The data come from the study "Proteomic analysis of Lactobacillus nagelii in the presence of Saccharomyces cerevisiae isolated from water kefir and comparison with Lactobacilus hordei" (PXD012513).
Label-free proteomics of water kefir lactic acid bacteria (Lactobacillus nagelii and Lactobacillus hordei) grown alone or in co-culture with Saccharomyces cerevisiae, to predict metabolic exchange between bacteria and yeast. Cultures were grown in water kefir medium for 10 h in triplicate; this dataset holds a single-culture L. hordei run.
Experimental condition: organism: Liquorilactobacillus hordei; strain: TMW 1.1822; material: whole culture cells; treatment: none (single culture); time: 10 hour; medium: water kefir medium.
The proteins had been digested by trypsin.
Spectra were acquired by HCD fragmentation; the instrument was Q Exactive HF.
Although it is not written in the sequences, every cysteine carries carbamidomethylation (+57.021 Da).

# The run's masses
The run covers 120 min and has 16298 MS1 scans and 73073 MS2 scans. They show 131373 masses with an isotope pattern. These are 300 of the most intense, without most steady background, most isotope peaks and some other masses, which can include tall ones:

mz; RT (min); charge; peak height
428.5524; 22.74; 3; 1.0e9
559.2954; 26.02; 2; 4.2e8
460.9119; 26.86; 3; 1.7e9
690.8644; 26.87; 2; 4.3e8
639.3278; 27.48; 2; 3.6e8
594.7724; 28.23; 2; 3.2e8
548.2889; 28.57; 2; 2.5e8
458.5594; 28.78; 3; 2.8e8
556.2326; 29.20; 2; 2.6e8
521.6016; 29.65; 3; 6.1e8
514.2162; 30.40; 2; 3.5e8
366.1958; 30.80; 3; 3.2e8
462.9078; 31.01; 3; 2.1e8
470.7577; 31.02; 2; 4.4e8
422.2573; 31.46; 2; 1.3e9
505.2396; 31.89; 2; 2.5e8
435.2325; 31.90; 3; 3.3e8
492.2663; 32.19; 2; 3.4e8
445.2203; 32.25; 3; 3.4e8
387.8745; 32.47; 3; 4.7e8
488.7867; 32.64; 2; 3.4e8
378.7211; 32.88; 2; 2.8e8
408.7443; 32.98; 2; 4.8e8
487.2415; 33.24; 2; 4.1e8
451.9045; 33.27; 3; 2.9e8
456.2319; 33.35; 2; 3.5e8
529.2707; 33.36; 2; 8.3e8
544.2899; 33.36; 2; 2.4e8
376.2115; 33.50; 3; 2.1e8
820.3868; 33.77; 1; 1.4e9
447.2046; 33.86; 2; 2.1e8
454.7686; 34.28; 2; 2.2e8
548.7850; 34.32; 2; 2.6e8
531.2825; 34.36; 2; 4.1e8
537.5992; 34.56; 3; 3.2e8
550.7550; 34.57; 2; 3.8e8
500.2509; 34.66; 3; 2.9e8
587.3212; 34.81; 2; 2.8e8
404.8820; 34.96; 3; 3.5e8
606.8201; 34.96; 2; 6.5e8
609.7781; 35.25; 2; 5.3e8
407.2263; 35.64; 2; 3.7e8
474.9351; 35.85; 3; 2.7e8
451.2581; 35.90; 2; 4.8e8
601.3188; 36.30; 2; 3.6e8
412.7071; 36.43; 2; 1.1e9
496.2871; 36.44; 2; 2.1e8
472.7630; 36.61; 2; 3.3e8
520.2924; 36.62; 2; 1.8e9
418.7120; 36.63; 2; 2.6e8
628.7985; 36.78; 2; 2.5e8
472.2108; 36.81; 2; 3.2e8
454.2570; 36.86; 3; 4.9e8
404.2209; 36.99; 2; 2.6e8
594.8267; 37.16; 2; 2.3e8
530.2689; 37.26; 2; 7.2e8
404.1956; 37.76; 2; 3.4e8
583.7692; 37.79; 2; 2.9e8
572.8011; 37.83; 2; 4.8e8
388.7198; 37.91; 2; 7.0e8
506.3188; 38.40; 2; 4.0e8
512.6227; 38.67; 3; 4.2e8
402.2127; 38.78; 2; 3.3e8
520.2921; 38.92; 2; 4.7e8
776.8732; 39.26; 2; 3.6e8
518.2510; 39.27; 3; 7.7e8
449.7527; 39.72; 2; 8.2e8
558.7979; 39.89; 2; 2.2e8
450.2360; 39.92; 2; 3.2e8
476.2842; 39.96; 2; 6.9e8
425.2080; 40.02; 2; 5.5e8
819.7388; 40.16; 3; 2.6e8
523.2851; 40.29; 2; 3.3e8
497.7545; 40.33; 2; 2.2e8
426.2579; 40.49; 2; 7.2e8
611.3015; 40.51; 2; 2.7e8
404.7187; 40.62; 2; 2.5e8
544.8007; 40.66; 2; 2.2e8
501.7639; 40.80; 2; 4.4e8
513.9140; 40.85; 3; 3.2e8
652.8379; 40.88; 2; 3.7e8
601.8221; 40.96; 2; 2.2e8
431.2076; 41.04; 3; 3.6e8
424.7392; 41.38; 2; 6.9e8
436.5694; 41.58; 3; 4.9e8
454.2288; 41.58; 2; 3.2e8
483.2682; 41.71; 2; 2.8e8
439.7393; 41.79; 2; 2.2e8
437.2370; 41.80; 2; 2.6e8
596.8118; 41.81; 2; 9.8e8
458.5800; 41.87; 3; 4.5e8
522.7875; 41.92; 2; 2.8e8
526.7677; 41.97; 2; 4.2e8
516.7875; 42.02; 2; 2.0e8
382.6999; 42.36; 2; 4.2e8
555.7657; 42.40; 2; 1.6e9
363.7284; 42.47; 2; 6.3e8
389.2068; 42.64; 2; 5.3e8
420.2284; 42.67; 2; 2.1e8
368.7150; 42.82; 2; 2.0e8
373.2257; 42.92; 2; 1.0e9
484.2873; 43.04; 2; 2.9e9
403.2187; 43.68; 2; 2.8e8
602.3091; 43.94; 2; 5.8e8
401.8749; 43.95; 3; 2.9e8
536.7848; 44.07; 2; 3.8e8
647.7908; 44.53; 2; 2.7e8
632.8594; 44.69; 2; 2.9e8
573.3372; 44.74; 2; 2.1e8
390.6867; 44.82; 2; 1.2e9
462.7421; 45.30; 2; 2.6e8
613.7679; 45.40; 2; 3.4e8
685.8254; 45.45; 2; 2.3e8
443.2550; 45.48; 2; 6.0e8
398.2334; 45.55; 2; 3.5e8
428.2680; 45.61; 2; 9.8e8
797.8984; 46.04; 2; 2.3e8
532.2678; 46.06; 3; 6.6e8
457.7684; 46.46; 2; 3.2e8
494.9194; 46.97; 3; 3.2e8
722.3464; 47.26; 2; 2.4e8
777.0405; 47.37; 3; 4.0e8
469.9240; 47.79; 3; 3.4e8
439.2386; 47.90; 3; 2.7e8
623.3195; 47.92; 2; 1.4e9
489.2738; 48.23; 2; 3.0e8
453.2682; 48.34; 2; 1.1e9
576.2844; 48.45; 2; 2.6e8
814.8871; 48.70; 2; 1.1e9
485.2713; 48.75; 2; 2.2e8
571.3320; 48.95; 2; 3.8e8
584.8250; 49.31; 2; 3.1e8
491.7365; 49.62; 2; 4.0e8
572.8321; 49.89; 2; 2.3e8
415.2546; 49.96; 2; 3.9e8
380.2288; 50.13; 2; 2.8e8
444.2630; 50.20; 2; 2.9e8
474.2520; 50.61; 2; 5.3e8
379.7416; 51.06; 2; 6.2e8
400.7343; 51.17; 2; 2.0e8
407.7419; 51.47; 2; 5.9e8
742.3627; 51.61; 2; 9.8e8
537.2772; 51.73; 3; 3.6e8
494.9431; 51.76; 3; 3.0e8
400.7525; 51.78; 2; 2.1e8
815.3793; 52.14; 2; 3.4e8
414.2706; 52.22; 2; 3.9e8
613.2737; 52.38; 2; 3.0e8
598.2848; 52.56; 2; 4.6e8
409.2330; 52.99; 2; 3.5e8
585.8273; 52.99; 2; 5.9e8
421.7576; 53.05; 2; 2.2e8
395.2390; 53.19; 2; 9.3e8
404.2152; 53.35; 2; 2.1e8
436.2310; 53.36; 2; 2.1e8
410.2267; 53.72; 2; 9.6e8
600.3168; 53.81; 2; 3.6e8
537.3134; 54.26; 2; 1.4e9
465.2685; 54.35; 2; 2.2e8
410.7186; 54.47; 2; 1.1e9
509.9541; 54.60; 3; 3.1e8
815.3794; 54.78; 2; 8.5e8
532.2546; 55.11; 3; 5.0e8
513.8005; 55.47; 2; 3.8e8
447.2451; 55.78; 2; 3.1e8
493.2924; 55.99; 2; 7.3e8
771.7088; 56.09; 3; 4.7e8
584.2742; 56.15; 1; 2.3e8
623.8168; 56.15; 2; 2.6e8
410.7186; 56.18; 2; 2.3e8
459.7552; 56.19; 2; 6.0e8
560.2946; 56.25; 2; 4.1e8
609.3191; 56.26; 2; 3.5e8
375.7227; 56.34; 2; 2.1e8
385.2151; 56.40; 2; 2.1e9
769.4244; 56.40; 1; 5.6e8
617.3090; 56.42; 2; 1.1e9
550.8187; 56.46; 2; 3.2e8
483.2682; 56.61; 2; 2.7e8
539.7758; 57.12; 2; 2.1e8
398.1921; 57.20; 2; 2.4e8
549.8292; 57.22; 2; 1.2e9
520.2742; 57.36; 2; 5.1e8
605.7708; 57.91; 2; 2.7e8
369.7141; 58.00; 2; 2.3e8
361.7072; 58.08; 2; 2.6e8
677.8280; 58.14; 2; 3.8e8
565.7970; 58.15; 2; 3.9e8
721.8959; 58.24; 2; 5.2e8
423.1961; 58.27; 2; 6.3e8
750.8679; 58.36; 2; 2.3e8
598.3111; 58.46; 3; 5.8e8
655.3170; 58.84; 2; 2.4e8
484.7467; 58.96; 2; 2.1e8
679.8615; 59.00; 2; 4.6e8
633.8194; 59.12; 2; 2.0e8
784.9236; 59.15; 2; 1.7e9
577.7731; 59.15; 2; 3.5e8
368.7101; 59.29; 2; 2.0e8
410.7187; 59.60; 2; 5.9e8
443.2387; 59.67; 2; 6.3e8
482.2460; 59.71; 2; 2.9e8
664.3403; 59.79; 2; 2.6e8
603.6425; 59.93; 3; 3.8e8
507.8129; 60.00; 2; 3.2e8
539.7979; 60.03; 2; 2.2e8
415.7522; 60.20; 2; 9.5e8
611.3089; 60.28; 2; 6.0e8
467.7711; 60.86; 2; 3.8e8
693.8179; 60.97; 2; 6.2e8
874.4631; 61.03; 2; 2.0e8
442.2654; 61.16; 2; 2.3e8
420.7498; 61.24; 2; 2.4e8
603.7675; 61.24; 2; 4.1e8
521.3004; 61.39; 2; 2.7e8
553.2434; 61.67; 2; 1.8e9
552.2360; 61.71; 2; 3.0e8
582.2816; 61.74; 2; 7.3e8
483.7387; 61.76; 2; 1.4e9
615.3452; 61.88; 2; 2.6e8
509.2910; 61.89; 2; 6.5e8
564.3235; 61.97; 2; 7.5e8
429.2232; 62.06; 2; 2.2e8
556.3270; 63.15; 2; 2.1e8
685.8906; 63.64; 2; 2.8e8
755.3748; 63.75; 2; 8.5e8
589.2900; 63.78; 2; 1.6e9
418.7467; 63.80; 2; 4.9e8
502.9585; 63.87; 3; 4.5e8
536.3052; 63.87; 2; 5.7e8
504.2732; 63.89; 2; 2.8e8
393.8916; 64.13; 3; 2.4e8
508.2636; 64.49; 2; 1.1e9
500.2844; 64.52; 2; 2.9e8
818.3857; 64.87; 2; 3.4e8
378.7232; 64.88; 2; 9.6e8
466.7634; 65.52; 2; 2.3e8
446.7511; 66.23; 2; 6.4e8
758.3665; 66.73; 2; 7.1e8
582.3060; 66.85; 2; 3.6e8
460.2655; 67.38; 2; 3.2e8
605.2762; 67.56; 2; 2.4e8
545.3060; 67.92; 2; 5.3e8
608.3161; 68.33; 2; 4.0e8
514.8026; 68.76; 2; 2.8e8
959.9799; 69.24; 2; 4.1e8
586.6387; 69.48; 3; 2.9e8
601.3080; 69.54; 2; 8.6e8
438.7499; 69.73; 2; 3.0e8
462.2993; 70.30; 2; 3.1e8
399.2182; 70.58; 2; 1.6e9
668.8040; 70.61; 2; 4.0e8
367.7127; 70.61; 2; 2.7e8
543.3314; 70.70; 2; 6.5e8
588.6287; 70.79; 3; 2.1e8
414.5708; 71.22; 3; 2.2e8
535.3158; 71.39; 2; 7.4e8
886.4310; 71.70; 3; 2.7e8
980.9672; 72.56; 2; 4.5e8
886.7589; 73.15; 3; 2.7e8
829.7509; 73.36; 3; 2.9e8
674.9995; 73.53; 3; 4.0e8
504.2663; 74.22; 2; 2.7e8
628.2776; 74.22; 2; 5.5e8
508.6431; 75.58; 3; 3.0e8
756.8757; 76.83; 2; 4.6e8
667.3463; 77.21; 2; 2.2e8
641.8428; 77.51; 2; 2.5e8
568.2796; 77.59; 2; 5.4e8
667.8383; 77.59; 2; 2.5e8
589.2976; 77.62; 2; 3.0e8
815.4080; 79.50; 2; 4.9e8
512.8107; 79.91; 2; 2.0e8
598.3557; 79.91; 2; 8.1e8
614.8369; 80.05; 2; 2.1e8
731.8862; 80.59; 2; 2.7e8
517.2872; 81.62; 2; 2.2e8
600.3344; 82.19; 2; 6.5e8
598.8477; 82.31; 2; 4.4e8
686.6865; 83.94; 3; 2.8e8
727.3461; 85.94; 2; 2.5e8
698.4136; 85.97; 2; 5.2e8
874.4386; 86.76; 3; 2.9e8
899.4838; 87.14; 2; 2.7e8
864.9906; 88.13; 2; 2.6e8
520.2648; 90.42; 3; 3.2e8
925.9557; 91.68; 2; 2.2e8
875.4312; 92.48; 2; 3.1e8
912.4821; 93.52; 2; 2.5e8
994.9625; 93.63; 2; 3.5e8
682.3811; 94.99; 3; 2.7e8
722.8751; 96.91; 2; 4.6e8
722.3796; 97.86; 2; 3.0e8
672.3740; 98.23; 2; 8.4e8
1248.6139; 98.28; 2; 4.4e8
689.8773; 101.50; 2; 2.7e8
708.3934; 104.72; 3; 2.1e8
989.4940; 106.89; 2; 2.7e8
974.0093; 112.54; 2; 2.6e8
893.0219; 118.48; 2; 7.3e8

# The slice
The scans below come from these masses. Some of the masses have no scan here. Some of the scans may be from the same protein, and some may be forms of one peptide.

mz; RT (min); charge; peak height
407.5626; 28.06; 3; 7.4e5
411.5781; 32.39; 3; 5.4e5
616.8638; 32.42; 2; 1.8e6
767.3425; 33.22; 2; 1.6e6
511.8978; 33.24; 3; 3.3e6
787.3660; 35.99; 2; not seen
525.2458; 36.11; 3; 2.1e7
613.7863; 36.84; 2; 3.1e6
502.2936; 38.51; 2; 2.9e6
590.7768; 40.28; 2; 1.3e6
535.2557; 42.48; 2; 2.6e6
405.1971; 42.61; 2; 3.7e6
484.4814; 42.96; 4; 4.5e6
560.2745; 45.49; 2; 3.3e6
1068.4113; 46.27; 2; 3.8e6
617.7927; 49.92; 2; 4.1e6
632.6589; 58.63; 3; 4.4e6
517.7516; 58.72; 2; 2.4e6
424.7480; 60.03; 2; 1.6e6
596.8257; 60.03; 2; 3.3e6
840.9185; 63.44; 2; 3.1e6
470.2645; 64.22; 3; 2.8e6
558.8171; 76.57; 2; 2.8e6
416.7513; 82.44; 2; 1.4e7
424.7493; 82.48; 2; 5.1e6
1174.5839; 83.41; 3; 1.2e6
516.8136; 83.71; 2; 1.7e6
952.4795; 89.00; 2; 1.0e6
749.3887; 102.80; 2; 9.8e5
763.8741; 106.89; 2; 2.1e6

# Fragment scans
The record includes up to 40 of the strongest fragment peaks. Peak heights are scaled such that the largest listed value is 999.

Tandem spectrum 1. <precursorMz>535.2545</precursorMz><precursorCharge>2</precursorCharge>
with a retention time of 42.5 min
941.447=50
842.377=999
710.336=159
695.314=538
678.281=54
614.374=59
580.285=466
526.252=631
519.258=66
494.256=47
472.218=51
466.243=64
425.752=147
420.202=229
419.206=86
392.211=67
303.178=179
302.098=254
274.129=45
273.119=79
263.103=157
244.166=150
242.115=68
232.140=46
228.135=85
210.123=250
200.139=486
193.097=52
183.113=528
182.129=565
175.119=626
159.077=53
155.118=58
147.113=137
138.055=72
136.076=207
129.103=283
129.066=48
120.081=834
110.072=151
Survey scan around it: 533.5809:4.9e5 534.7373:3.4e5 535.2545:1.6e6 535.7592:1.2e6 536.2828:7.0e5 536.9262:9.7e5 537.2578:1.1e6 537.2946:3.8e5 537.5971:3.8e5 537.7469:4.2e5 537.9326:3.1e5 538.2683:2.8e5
Proposed peptide: QVFDNYQR
Match probability: 99%
Protein: Chromosome replication initiation protein (BSQ49_07905, A0A3S6QV89, Liquorilactobacillus hordei)
Labelled peaks: 842.38 y6, 120.08 immonium F, 526.25 precursor-H2O++, 175.12 y1, 695.31 y5, 200.14 a2, 580.29 y4, 210.12 b2-H2O, 136.08 immonium Y, 303.18 y2, 263.10 int. FD, 228.14 b2, 466.24 y3, 678.28 y5-NH3, 472.22 b4-H2O, 941.45 y7

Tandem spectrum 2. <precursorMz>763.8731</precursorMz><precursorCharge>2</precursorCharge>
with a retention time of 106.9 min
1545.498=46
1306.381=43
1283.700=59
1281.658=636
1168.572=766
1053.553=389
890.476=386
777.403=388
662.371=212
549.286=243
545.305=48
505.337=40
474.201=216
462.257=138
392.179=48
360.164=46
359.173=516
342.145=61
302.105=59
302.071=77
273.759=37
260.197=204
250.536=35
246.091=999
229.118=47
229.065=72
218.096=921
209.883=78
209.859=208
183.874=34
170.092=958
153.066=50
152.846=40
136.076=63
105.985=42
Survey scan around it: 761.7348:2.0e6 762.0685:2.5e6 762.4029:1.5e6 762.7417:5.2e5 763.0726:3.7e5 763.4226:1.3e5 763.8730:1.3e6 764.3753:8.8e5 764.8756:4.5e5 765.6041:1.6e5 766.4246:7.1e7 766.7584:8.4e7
Proposed peptide: NMLDYLDLSSDIK
Match probability: 99%
Protein: Potassium transporter Trk (BSQ49_07750, A0A3Q8CM73, Liquorilactobacillus hordei)
Labelled peaks: 246.09 b2, 218.10 a2, 1168.57 y10, 1281.66 y11, 359.17 b3, 1053.55 y9, 777.40 y7, 890.48 y8, 549.29 y5, 474.20 b4, 662.37 y6, 260.20 y2, 462.26 y4, 229.07 b2-NH3, 136.08 immonium Y, 342.15 b3-NH3, 392.18 int. LDY, 229.12 int. LD

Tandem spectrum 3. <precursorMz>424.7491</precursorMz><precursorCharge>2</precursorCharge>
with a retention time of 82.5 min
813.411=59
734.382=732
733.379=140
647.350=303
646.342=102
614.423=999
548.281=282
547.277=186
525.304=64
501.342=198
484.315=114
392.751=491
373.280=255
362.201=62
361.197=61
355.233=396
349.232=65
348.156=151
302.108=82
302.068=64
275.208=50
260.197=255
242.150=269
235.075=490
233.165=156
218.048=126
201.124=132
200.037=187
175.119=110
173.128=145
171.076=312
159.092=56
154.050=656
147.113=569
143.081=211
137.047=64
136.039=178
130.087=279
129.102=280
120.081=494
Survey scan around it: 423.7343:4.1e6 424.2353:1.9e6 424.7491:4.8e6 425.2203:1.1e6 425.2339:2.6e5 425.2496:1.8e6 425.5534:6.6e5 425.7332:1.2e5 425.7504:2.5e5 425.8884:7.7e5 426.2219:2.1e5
Proposed peptide: SM(+15.99)LQLLK
Match probability: 99%
Protein: MFS transporter (BSQ49_09925, A0A3S6QWA7, Liquorilactobacillus hordei)
Labelled peaks: 614.42 y5, 147.11 y1, 392.75 precursor-CH4SO++, 235.08 b2, 355.23 int. LQL, 171.08 b2-CH4SO, 129.10 y1-H2O, 130.09 y1-NH3, 373.28 y3, 260.20 y2, 501.34 y4, 348.16 b3, 484.32 y4-NH3, 525.30 b5-CH4SO

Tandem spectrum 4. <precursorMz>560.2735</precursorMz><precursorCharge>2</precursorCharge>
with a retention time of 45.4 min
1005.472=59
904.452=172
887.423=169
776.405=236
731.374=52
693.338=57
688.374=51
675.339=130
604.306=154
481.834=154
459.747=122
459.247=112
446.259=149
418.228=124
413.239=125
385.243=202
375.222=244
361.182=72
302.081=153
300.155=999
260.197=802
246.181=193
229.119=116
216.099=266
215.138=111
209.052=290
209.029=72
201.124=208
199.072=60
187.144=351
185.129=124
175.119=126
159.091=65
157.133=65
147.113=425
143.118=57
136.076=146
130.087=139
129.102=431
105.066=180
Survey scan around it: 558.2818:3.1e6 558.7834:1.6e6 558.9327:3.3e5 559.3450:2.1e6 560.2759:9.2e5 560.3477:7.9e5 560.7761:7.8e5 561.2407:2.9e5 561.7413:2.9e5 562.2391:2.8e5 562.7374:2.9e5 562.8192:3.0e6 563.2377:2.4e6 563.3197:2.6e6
Proposed peptide: SQQTAWGDVK
Match probability: 99%
Protein: Flagellar hook-associated protein 2 (BSQ49_10765, A0A3S6QR77, Liquorilactobacillus hordei)
Labelled peaks: 129.10 y1-H2O, 147.11 y1, 216.10 b2, 776.41 y7, 246.18 y2, 904.45 y8, 887.42 y8-NH3, 604.31 y5, 130.09 y1-NH3, 675.34 y6, 418.23 y4, 159.09 immonium W, 199.07 b2-NH3

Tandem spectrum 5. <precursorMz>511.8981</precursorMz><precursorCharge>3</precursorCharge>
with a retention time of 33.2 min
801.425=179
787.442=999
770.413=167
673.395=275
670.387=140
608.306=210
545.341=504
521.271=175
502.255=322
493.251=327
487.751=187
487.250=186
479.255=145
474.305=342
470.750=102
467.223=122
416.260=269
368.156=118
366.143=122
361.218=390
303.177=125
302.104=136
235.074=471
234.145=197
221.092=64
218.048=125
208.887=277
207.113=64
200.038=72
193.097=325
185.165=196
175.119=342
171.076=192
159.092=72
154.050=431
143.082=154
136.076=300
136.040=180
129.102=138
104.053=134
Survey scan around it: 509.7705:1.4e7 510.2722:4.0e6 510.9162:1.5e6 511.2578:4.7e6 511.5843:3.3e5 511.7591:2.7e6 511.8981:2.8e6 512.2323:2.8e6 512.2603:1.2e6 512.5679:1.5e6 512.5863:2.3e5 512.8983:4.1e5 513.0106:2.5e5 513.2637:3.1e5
Proposed peptide: TEHVSENESTWSK
Match probability: 90%
Protein: Chromosome replication initiation protein (BSQ49_07905, A0A3S6QV89, Liquorilactobacillus hordei)
Labelled peaks: 608.31 y5, 234.15 y2, 521.27 y4, 129.10 y1-H2O, 467.22 b4, 368.16 b3, 159.09 immonium W

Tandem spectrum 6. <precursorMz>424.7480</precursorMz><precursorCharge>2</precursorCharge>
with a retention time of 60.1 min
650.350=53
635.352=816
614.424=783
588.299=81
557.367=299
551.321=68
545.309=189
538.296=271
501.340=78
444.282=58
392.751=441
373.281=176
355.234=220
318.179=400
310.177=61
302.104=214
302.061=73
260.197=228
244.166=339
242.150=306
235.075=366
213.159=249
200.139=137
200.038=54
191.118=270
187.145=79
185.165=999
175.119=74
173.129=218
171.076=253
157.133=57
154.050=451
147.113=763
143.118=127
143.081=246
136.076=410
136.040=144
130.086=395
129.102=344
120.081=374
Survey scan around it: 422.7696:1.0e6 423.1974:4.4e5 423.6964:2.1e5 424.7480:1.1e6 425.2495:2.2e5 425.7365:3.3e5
The same precursor as scan 3, but 22 min earlier. The peaks in common include that scan's b2, y1, y2, y3, y4 and y5.
Proposed peptide: SM(+15.99)LQLLK
Match probability: 99%
Protein: MFS transporter (BSQ49_09925, A0A3S6QWA7, Liquorilactobacillus hordei)
Labelled peaks: 614.42 y5, 147.11 y1, 392.75 precursor-CH4SO++, 130.09 y1-NH3, 235.08 b2, 129.10 y1-H2O, 171.08 b2-CH4SO, 260.20 y2, 355.23 int. LQL, 373.28 y3, 501.34 y4

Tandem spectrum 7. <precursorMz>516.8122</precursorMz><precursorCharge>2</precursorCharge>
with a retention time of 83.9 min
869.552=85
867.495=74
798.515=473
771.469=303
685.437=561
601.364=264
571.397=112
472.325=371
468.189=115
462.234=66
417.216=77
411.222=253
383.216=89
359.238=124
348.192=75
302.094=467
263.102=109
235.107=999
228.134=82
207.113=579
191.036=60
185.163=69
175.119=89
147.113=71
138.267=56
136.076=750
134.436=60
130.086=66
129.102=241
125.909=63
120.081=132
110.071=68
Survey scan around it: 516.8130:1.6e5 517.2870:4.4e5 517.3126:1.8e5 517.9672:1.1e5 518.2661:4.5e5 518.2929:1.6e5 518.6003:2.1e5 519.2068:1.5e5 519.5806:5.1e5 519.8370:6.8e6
Proposed peptide: YALNVIAIR
Match probability: 99%
Protein: Potassium transporter Trk (BSQ49_07750, A0A3Q8CM73, Liquorilactobacillus hordei)
Labelled peaks: 235.11 b2, 136.08 immonium Y, 207.11 a2, 685.44 y6, 798.52 y7, 472.33 y4, 359.24 y3, 571.40 y5, 175.12 y1, 869.55 y8, 228.13 int. LN, 348.19 b3, 462.23 b4

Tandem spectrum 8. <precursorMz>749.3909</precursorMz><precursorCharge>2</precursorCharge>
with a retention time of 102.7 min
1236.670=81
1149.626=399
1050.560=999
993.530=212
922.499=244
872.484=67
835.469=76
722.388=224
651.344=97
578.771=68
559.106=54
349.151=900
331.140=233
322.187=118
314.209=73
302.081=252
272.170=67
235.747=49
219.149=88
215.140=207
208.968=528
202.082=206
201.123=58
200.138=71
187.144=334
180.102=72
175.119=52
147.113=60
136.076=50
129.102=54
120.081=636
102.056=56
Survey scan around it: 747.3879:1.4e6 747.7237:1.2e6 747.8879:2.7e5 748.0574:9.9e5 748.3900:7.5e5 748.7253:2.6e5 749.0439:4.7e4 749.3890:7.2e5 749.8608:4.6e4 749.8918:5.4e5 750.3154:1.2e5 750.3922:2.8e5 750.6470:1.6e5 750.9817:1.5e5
Proposed peptide: NSFVGASLASLEFR
Match probability: 99%
Protein: Potassium transporter Trk (BSQ49_07750, A0A3Q8CM73, Liquorilactobacillus hordei)
Labelled peaks: 1050.56 y10, 349.15 b3, 120.08 immonium F, 1149.63 y11, 922.50 y8, 331.14 b3-H2O, 722.39 y6, 993.53 y9, 202.08 b2, 322.19 y2, 651.34 y5, 835.47 y7, 201.12 int. SL, 102.06 immonium E, 175.12 y1

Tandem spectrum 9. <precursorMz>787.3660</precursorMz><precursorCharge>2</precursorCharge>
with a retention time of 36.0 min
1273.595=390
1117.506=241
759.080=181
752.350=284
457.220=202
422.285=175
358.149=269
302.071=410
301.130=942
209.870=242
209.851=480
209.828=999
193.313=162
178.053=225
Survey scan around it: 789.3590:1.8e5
Proposed peptide: YHGVALNEDNANEK
Match probability: 60%
Protein: MFS transporter (BSQ49_09925, A0A3S6QWA7, Liquorilactobacillus hordei), if the peptide is right
Labelled peaks: 301.13 b2, 1273.60 y12, 358.15 b3, 1117.51 y10, 457.22 b4

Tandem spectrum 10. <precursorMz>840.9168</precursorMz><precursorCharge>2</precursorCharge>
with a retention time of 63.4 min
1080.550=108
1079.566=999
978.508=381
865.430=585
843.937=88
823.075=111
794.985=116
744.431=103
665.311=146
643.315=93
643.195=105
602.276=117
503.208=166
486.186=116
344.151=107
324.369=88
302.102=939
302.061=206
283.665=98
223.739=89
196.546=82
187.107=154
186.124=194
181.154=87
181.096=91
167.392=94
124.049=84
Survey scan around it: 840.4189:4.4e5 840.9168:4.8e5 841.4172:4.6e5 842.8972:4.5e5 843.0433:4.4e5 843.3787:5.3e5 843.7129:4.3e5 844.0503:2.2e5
Proposed peptide: VSSDNVTLSLTNDTSK
Match probability: 90%
Protein: Flagellar hook-associated protein 2 (BSQ49_10765, A0A3S6QR77, Liquorilactobacillus hordei)
Labelled peaks: 1079.57 y10, 865.43 y8, 978.51 y9, 503.21 b5, 187.11 b2, 665.31 y6, 602.28 b6, 486.19 b5-NH3

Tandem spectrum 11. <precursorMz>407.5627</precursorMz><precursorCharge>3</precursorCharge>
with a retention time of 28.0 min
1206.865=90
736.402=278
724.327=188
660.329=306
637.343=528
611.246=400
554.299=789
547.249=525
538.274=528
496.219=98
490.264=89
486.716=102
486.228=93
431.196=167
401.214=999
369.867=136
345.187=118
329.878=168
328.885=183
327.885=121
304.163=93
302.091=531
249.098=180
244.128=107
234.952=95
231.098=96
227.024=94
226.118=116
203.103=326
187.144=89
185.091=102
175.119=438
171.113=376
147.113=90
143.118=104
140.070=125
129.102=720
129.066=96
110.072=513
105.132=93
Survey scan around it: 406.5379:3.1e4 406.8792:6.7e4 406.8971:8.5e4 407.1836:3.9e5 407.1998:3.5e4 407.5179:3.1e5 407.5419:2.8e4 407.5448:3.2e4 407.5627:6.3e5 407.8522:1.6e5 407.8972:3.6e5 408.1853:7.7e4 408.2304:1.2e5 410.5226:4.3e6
Proposed peptide: LGADKVVHPER
Match probability: 99%
Protein: Potassium transporter Trk (BSQ49_07750, A0A3Q8CM73, Liquorilactobacillus hordei)
Labelled peaks: 401.21 y3, 554.30 y10++, 637.34 y5, 538.27 y4, 110.07 immonium H, 175.12 y1, 171.11 b2, 369.87 y10+++, 244.13 int. DK, 143.12 a2, 129.07 int. GA, 304.16 y2

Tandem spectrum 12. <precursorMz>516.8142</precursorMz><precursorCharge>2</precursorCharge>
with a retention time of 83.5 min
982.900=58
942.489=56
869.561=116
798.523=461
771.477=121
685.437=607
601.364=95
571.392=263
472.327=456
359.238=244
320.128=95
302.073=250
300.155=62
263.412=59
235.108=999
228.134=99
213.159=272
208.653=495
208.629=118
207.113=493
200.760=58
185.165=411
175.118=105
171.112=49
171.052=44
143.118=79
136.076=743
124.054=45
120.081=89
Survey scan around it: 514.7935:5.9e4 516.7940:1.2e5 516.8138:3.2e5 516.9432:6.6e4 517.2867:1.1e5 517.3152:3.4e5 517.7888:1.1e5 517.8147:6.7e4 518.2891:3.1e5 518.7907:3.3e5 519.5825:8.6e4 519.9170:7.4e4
The same precursor as scan 7 and at about the same time. Recurring here: that scan's b2, y1, y3, y4, y5, y6, y7 and y8.
Proposed peptide: YALNVIAIR
Match probability: 99%
Protein: Potassium transporter Trk (BSQ49_07750, A0A3Q8CM73, Liquorilactobacillus hordei)
Labelled peaks: 235.11 b2, 136.08 immonium Y, 685.44 y6, 207.11 a2, 798.52 y7, 472.33 y4, 185.17 int. VI-CO, 213.16 int. VI, 571.39 y5, 359.24 y3, 869.56 y8, 175.12 y1, 228.13 int. LN

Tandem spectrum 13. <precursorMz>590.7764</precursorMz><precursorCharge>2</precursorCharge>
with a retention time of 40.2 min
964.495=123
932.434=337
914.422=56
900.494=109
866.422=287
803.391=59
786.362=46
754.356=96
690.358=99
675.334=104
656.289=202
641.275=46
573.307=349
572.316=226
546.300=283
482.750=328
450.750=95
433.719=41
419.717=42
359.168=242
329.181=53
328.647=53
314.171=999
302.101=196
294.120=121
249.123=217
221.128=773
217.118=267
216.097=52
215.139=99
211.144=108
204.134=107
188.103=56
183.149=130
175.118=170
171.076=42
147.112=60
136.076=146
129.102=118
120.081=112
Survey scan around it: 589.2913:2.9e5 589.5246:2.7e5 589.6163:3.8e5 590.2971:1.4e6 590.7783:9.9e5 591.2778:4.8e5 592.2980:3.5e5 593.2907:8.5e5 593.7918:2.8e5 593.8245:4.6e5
Proposed peptide: TFEQNDELGK
Match probability: 99%
Protein: Chromosome replication initiation protein (BSQ49_07905, A0A3S6QV89, Liquorilactobacillus hordei)
Labelled peaks: 221.13 a2, 932.43 y8, 249.12 b2, 129.10 y1-H2O, 120.08 immonium F, 204.13 y2, 675.33 y6, 147.11 y1, 803.39 y7, 914.42 y8-H2O, 786.36 y7-NH3

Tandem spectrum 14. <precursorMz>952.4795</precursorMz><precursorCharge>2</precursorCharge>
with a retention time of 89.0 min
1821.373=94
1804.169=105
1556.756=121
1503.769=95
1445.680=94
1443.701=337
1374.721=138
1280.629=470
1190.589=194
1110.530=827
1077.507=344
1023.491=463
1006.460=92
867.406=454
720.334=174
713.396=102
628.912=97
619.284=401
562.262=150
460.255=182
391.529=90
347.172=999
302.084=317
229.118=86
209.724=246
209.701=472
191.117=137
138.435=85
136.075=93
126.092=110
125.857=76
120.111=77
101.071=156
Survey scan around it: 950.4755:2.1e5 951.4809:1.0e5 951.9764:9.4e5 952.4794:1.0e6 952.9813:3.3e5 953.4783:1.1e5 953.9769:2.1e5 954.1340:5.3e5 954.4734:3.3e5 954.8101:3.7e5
Proposed peptide: DIATQ(+0.98)AIIADAQDESTLK
Match probability: 55%
Lower-ranked matches: DIATQAIIADAQDESTLK with an M+1 precursor, 20%
Protein: Potassium transporter Trk (BSQ49_07750, A0A3Q8CM73, Liquorilactobacillus hordei), if the peptide is right
Labelled peaks under the best match: 1077.51 y10, 1190.59 y11, 101.07 immonium Q, 1374.72 y13, 1503.77 y14, 1006.46 y9, 229.12 b2

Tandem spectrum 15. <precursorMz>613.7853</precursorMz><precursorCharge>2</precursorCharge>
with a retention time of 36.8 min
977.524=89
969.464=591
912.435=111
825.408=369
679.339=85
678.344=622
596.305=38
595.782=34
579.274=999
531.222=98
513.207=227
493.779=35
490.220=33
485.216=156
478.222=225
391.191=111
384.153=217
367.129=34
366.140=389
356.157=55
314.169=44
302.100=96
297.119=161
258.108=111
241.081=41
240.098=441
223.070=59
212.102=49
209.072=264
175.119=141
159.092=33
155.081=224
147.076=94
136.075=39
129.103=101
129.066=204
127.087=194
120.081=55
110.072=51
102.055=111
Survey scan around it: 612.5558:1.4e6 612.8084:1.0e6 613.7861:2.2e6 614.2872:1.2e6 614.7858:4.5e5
Proposed peptide: EQGSFVTSSER
Match probability: 99%
Protein: Chromosome replication initiation protein (BSQ49_07905, A0A3S6QV89, Liquorilactobacillus hordei)
Labelled peaks: 579.27 y5, 678.34 y6, 969.46 y9, 240.10 b2-H2O, 825.41 y7, 478.22 y4, 384.15 b4-H2O, 297.12 b3-H2O, 175.12 y1, 912.44 y8, 102.06 a1, 391.19 y3, 258.11 b2, 531.22 b5-H2O, 120.08 immonium F, 241.08 b2-NH3

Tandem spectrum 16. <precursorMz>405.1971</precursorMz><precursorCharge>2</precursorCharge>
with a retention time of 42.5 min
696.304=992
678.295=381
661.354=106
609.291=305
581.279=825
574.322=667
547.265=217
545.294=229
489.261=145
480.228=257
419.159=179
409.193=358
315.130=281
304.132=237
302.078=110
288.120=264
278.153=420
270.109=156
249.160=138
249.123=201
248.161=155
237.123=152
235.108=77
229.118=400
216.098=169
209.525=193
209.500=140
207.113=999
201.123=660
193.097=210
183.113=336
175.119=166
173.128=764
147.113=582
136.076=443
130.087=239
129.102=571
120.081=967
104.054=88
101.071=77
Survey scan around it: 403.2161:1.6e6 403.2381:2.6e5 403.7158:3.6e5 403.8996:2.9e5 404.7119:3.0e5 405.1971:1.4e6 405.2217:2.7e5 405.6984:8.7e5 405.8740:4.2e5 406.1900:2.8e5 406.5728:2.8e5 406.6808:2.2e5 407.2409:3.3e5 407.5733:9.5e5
Proposed peptide: LDTAMMK
Match probability: 99%
Protein: Flagellar hook-associated protein 2 (BSQ49_10765, A0A3S6QR77, Liquorilactobacillus hordei)
Labelled peaks: 696.30 y6, 581.28 y5, 201.12 a2, 147.11 y1, 129.10 y1-H2O, 278.15 y2, 229.12 b2, 678.30 y6-H2O, 409.19 y3, 288.12 int. DTA, 480.23 y4, 130.09 y1-NH3, 304.13 int. TAM, 419.16 int. DTAM, 270.11 int. DTA-H2O, 104.05 immonium M

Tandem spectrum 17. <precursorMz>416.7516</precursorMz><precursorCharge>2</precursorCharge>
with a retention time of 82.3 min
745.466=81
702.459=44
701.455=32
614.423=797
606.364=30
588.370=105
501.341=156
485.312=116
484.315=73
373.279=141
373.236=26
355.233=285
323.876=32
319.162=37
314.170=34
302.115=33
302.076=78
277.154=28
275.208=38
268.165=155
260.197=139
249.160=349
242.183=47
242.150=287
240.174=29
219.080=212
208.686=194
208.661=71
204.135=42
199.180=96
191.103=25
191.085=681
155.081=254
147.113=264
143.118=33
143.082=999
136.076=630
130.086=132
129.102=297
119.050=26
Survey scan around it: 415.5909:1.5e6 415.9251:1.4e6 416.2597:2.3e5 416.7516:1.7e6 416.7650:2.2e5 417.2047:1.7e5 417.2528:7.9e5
Relative to scan 6, the neutral mass is about 15.99 Da lighter. Shared peaks include that scan's y1, y2, y3, y4 and y5. Shifted by that mass: scan 6's b2 to 219.08.
Proposed peptide: SMLQLLK
Match probability: 99%
Protein: MFS transporter (BSQ49_09925, A0A3S6QWA7, Liquorilactobacillus hordei)
Labelled peaks: 614.42 y5, 191.09 a2, 129.10 y1-H2O, 355.23 int. LQL, 147.11 y1, 219.08 b2, 501.34 y4, 373.28 y3, 260.20 y2, 130.09 y1-NH3, 745.47 y6, 484.32 y4-NH3, 373.24 y6++

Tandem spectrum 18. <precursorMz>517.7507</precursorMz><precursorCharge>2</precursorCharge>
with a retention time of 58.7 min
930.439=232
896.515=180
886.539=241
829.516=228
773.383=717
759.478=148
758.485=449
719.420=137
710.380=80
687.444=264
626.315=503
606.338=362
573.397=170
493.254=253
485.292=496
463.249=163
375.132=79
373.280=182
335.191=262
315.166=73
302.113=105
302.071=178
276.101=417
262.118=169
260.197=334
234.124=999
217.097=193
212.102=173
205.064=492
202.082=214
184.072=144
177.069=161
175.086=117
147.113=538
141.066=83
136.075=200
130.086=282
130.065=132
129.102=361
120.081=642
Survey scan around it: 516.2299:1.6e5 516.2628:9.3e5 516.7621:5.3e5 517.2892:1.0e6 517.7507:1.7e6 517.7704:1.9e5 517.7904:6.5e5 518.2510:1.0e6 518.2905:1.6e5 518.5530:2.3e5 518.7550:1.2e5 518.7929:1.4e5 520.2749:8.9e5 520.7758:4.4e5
Proposed peptide: NFFYQSTK
Match probability: 99%
Protein: Flagellar hook-associated protein 2 (BSQ49_10765, A0A3S6QR77, Liquorilactobacillus hordei)
Labelled peaks: 234.12 a2, 773.38 y6, 120.08 immonium F, 147.11 y1, 626.32 y5, 129.10 y1-H2O, 130.09 y1-NH3, 335.19 y3, 136.08 immonium Y, 262.12 b2, 463.25 y4
Likely co-fragmented peptide: M(+15.99)GAANSILIK (2+), giving 205.06 b2, 260.20 y2, 276.10 b3, 373.28 y3, 573.40 y5, 687.44 y6, 829.52 y8, 886.54 y9

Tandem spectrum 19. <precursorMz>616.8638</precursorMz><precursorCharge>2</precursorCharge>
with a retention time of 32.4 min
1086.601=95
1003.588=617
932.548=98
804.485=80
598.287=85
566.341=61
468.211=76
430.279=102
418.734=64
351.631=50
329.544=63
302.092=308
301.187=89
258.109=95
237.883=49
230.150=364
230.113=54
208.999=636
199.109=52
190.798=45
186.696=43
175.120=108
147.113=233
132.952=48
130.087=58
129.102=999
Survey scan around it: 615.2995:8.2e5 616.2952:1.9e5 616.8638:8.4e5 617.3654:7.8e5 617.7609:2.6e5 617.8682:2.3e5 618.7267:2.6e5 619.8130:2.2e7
Proposed peptide: TKAQTQITTIK
Match probability: 95%
Protein: Flagellar hook-associated protein 2 (BSQ49_10765, A0A3S6QR77, Liquorilactobacillus hordei)
Labelled peaks: 129.10 y1-H2O, 1003.59 y9, 230.15 b2, 147.11 y1, 932.55 y8, 1086.60 b10, 301.19 b3, 804.49 y7, 566.34 y10++, 130.09 y1-NH3

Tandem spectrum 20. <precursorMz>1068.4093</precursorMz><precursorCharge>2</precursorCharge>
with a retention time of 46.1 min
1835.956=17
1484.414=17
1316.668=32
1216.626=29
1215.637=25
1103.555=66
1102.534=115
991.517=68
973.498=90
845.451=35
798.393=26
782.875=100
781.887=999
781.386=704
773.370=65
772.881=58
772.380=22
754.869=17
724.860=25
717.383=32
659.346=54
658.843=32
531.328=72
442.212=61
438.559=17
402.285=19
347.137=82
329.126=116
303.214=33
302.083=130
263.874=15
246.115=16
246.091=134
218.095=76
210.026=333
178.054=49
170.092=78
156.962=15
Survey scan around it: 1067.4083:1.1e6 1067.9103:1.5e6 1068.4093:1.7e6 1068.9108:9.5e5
Proposed peptide: no confident match

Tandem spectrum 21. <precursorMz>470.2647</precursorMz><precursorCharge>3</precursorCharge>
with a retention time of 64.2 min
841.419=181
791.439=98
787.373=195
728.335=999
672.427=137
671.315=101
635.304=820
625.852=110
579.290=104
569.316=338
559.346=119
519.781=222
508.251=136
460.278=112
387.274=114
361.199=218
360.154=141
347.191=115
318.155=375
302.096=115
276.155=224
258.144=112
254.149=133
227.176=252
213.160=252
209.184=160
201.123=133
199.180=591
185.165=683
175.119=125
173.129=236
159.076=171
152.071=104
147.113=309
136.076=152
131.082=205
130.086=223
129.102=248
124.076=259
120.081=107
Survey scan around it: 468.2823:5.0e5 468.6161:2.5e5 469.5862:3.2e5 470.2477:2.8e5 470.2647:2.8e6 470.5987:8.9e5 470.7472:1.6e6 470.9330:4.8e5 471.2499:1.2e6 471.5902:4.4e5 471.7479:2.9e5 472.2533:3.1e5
Proposed peptide: ASLVDNHLVLAEK
Match probability: 99%
Protein: Flagellar hook-associated protein 2 (BSQ49_10765, A0A3S6QR77, Liquorilactobacillus hordei)
Labelled peaks: 569.32 y10++, 147.11 y1, 129.10 y1-H2O, 276.16 y2, 130.09 y1-NH3, 519.78 y9++, 131.08 a2, 159.08 b2, 672.43 y6, 254.15 b3-H2O, 559.35 y5, 347.19 y3, 460.28 y4, 258.14 y2-H2O, 625.85 y11++
Likely co-fragmented peptide: VLGYFEGR (2+), giving 175.12 y1, 213.16 b2, 508.25 y4, 671.32 y5, 728.34 y6, 841.42 y7

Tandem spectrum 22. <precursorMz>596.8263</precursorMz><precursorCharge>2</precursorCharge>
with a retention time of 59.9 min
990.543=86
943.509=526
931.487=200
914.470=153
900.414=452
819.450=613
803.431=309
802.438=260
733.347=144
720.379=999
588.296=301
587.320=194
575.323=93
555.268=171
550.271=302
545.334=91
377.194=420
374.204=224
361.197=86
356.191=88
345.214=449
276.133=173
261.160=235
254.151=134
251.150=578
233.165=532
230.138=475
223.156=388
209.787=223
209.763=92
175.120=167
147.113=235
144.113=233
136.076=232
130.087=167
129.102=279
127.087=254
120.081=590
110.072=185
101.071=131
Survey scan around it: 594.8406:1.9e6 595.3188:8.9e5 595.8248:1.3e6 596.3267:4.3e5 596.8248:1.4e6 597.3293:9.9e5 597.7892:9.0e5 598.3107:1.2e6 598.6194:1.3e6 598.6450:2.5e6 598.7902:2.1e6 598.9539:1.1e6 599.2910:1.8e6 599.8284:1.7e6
Proposed peptide: IFQTLGADPTK with an M+2 precursor
Match probability: 50%
Lower-ranked matches: IFQTIGADPTK with an M+2 precursor, 50%
Protein: MFS transporter (BSQ49_09925, A0A3S6QWA7, Liquorilactobacillus hordei)
Labelled peaks under the best match: 120.08 immonium F, 233.17 a2, 345.21 y3, 588.30 y6, 129.10 y1-H2O, 802.44 y8, 147.11 y1, 261.16 b2, 130.09 y1-NH3, 101.07 immonium Q

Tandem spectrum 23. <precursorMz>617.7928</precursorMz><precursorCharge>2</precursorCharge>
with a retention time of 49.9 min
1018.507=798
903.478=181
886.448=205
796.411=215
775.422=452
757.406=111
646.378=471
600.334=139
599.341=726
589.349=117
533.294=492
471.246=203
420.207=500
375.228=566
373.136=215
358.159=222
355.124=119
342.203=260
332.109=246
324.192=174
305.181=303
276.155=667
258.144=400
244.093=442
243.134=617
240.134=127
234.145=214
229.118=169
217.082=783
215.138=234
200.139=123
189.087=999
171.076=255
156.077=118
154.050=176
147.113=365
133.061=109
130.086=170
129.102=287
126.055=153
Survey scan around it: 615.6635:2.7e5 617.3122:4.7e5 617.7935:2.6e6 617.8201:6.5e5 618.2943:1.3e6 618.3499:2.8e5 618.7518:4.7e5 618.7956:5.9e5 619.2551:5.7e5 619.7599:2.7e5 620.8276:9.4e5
Proposed peptide: SEDQELLDASK
Match probability: 99%
Protein: Chromosome replication initiation protein (BSQ49_07905, A0A3S6QV89, Liquorilactobacillus hordei)
Labelled peaks: 189.09 a2, 1018.51 y9, 217.08 b2, 243.13 int. EL, 420.21 y4, 533.29 y5, 646.38 y6, 775.42 y7, 244.09 int. DQ, 258.14 y5-H2O++, 147.11 y1, 305.18 y3, 129.10 y1-H2O, 342.20 int. LLD, 332.11 b3, 215.14 int. EL-CO, 373.14 int. EDQ, 234.15 y2, 886.45 y8-NH3, 471.25 int. ELLD, 903.48 y8, 130.09 y1-NH3, 229.12 int. LD, 355.12 int. EDQ-H2O, 757.41 y7-H2O

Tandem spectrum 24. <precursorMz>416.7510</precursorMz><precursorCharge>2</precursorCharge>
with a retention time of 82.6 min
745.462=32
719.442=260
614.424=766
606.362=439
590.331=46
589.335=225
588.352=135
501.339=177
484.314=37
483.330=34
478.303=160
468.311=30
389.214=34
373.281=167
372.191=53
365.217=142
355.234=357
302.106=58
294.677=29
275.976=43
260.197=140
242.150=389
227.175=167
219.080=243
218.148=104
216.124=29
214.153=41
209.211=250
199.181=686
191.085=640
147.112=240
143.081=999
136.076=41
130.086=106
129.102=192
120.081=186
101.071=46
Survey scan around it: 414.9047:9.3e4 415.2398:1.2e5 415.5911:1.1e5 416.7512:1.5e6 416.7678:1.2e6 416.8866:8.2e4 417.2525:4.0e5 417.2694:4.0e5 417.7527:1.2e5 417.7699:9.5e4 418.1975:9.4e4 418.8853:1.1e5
Same precursor as scan 17 and at about the same time. Shared peaks include that scan's b2, y1, y2, y3, y4, y5 and y6.
Proposed peptide: SMLQLLK
Match probability: 99%
Protein: MFS transporter (BSQ49_09925, A0A3S6QWA7, Liquorilactobacillus hordei)
Labelled peaks: 614.42 y5, 191.09 a2, 219.08 b2, 147.11 y1, 129.10 y1-H2O, 501.34 y4, 373.28 y3, 260.20 y2, 130.09 y1-NH3, 101.07 immonium Q, 484.31 y4-NH3, 483.33 y4-H2O, 745.46 y6
Likely co-fragmented peptide: LLQLFAK (2+), giving 218.15 y2, 227.18 b2, 355.23 b3, 365.22 y3, 478.30 y4, 606.36 y5, 719.44 y6

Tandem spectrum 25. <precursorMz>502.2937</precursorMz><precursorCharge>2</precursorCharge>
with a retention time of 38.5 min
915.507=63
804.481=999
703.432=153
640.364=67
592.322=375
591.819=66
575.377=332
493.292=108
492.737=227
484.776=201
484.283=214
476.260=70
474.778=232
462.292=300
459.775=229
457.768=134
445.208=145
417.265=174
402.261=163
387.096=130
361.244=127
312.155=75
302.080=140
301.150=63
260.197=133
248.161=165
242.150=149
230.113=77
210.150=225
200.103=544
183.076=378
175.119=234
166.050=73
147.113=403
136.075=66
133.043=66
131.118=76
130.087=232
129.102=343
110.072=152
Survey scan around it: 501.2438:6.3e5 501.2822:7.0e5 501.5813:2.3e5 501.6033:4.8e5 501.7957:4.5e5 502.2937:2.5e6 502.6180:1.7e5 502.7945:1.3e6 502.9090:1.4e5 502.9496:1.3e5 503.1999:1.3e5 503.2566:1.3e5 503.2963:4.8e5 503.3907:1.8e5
Proposed peptide: AQTQITTIK
Match probability: 99%
Protein: Flagellar hook-associated protein 2 (BSQ49_10765, A0A3S6QR77, Liquorilactobacillus hordei)
Labelled peaks: 804.48 y7, 200.10 b2, 147.11 y1, 183.08 b2-NH3, 129.10 y1-H2O, 575.38 y5, 462.29 y4, 130.09 y1-NH3, 703.43 y6, 242.15 int. QI, 457.77 y8-H2O++, 260.20 y2, 361.24 y3, 493.29 precursor-H2O++, 230.11 int. QT, 301.15 b3, 915.51 y8-NH3

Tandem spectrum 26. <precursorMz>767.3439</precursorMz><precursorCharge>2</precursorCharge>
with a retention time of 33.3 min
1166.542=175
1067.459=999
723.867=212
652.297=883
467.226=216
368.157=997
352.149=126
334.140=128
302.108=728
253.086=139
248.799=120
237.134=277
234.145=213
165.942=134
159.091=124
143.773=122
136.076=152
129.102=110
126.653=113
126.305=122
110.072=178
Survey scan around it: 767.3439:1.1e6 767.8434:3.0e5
The same neutral mass as scan 5, at another charge and at about the same time. Recurring here: scan 5's b3, b4 and y2.
Proposed peptide: TEHVSENESTWSK
Match probability: 90%
Protein: Chromosome replication initiation protein (BSQ49_07905, A0A3S6QV89, Liquorilactobacillus hordei)
Labelled peaks: 1067.46 y9, 368.16 b3, 652.30 y11++, 237.13 int. HV, 467.23 b4, 234.15 y2, 110.07 immonium H, 1166.54 y10, 159.09 immonium W, 129.10 y1-H2O

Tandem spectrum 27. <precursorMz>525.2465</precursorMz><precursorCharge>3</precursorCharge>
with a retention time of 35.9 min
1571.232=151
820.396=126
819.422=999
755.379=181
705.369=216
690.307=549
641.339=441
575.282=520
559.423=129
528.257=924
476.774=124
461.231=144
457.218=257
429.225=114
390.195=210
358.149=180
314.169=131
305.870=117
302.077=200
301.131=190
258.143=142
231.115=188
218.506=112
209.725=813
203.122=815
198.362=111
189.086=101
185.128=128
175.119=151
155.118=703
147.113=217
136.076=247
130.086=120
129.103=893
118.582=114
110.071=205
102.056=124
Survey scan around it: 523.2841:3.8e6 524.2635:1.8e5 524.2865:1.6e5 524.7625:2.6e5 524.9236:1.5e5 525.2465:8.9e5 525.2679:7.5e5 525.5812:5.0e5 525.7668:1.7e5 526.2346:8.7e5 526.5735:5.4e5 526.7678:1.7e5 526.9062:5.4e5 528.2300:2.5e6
Proposed peptide: YHGVALNEDNANEK
Match probability: 99%
Protein: MFS transporter (BSQ49_09925, A0A3S6QWA7, Liquorilactobacillus hordei)
Labelled peaks: 528.26 b5, 129.10 y1-H2O, 690.31 y6, 575.28 y5, 641.34 b6, 457.22 b4, 136.08 immonium Y, 147.11 y1, 390.20 y3, 110.07 immonium H, 301.13 b2, 755.38 b7, 358.15 b3, 461.23 y4, 258.14 y2-H2O, 185.13 int. AL, 102.06 immonium E, 130.09 y1-NH3, 429.23 a4

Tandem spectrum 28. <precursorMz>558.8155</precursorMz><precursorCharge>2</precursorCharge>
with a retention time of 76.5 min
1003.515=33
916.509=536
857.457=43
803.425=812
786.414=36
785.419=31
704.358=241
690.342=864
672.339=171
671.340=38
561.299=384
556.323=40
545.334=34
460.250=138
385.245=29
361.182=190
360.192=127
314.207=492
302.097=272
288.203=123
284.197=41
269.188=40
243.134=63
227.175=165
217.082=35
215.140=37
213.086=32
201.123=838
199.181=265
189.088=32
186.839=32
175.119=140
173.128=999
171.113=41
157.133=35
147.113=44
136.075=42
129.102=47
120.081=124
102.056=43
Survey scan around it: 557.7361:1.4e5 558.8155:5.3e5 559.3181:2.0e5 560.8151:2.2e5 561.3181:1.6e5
Proposed peptide: SLLLETVGER
Match probability: 99%
Protein: Chromosome replication initiation protein (BSQ49_07905, A0A3S6QV89, Liquorilactobacillus hordei)
Labelled peaks: 173.13 a2, 690.34 y6, 201.12 b2, 803.43 y7, 916.51 y8, 314.21 b3, 561.30 y5, 199.18 int. LL-CO, 361.18 y3, 227.18 int. LL, 175.12 y1, 460.25 y4, 243.13 int. LE, 102.06 immonium E, 215.14 int. LE-CO, 785.42 y7-H2O

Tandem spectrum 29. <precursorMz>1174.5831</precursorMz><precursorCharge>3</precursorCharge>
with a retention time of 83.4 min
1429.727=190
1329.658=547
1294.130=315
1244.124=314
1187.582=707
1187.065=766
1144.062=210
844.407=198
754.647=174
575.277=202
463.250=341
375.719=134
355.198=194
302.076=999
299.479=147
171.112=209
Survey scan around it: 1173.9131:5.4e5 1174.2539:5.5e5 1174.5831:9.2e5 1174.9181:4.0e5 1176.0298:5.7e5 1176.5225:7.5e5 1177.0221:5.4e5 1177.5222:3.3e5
Proposed peptide: VATTSDSSIATISGTSDADEGTHSLVVNQLVTNTK with an M+2 precursor
Match probability: 60%
Protein: Flagellar hook-associated protein 2 (BSQ49_10765, A0A3S6QR77, Liquorilactobacillus hordei), if the peptide is right
Labelled peaks: 1187.07 y23++, 1329.66 y26++, 463.25 y4, 1294.13 y25++, 171.11 b2, 575.28 b6, 844.41 b9-H2O, 355.20 b4-H2O, 1429.73 y28++

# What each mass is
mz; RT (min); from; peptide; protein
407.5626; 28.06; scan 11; LGADKVVHPER; Potassium transporter Trk (A0A3Q8CM73)
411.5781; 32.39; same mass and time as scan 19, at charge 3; TKAQTQITTIK; Flagellar hook-associated protein 2 (A0A3S6QR77)
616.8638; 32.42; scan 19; TKAQTQITTIK; Flagellar hook-associated protein 2 (A0A3S6QR77)
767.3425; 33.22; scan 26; TEHVSENESTWSK; Chromosome replication initiation protein (A0A3S6QV89)
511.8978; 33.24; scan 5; TEHVSENESTWSK; Chromosome replication initiation protein (A0A3S6QV89)
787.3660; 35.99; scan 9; YHGVALNEDNANEK (uncertain); MFS transporter (A0A3S6QWA7), if the peptide is right
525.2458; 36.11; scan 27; YHGVALNEDNANEK; MFS transporter (A0A3S6QWA7)
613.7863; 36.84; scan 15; EQGSFVTSSER; Chromosome replication initiation protein (A0A3S6QV89)
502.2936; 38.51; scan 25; AQTQITTIK; Flagellar hook-associated protein 2 (A0A3S6QR77)
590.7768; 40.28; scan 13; TFEQNDELGK; Chromosome replication initiation protein (A0A3S6QV89)
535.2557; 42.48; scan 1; QVFDNYQR; Chromosome replication initiation protein (A0A3S6QV89)
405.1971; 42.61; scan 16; LDTAMMK; Flagellar hook-associated protein 2 (A0A3S6QR77)
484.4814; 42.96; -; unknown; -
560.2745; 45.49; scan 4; SQQTAWGDVK; Flagellar hook-associated protein 2 (A0A3S6QR77)
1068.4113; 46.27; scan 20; unknown; -
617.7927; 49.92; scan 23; SEDQELLDASK; Chromosome replication initiation protein (A0A3S6QV89)
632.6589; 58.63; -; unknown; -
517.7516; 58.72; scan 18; NFFYQSTK; Flagellar hook-associated protein 2 (A0A3S6QR77)
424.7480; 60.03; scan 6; SM(+15.99)LQLLK; MFS transporter (A0A3S6QWA7)
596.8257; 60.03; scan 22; IFQTLGADPTK with an M+2 precursor (I or L uncertain); MFS transporter (A0A3S6QWA7)
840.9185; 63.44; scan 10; VSSDNVTLSLTNDTSK; Flagellar hook-associated protein 2 (A0A3S6QR77)
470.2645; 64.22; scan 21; ASLVDNHLVLAEK; Flagellar hook-associated protein 2 (A0A3S6QR77)
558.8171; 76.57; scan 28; SLLLETVGER; Chromosome replication initiation protein (A0A3S6QV89)
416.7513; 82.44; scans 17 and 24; SMLQLLK; MFS transporter (A0A3S6QWA7)
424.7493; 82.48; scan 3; SM(+15.99)LQLLK; MFS transporter (A0A3S6QWA7)
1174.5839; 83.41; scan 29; VATTSDSSIATISGTSDADEGTHSLVVNQLVTNTK with an M+2 precursor (uncertain); Flagellar hook-associated protein 2 (A0A3S6QR77), if the peptide is right
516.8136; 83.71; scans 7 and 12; YALNVIAIR; Potassium transporter Trk (A0A3Q8CM73)
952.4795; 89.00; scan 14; DIATQ(+0.98)AIIADAQDESTLK (uncertain); Potassium transporter Trk (A0A3Q8CM73), if the peptide is right
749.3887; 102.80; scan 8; NSFVGASLASLEFR; Potassium transporter Trk (A0A3Q8CM73)
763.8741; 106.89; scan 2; NMLDYLDLSSDIK; Potassium transporter Trk (A0A3Q8CM73)

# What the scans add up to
- Scans 1, 5, 13, 15, 23, 26 and 28: 6 peptides of Chromosome replication initiation protein (BSQ49_07905, A0A3S6QV89, Liquorilactobacillus hordei). These scans cover residues 94-103, 126-135, 215-222, 295-305, 319-329 and 424-436 of its 454 residues.
- Scans 2, 7, 8, 11 and 12: 4 peptides of Potassium transporter Trk (BSQ49_07750, A0A3Q8CM73, Liquorilactobacillus hordei). These scans cover residues 113-123, 137-149, 158-171 and 174-182 of its 221 residues. Scan 14 may belong here too.
- Scans 3, 6, 17, 22, 24 and 27: 3 peptides of MFS transporter (BSQ49_09925, A0A3S6QWA7, Liquorilactobacillus hordei). These scans cover residues 41-51, 227-240 and 243-249 of its 445 residues. Scan 9 may belong here too.
- Scans 4, 10, 16, 18, 19, 21 and 25: 7 peptides of Flagellar hook-associated protein 2 (BSQ49_10765, A0A3S6QR77, Liquorilactobacillus hordei). These scans cover residues 39-59, 181-193, 258-273, 374-381 and 454-460 of its 481 residues. Scan 29 may belong here too.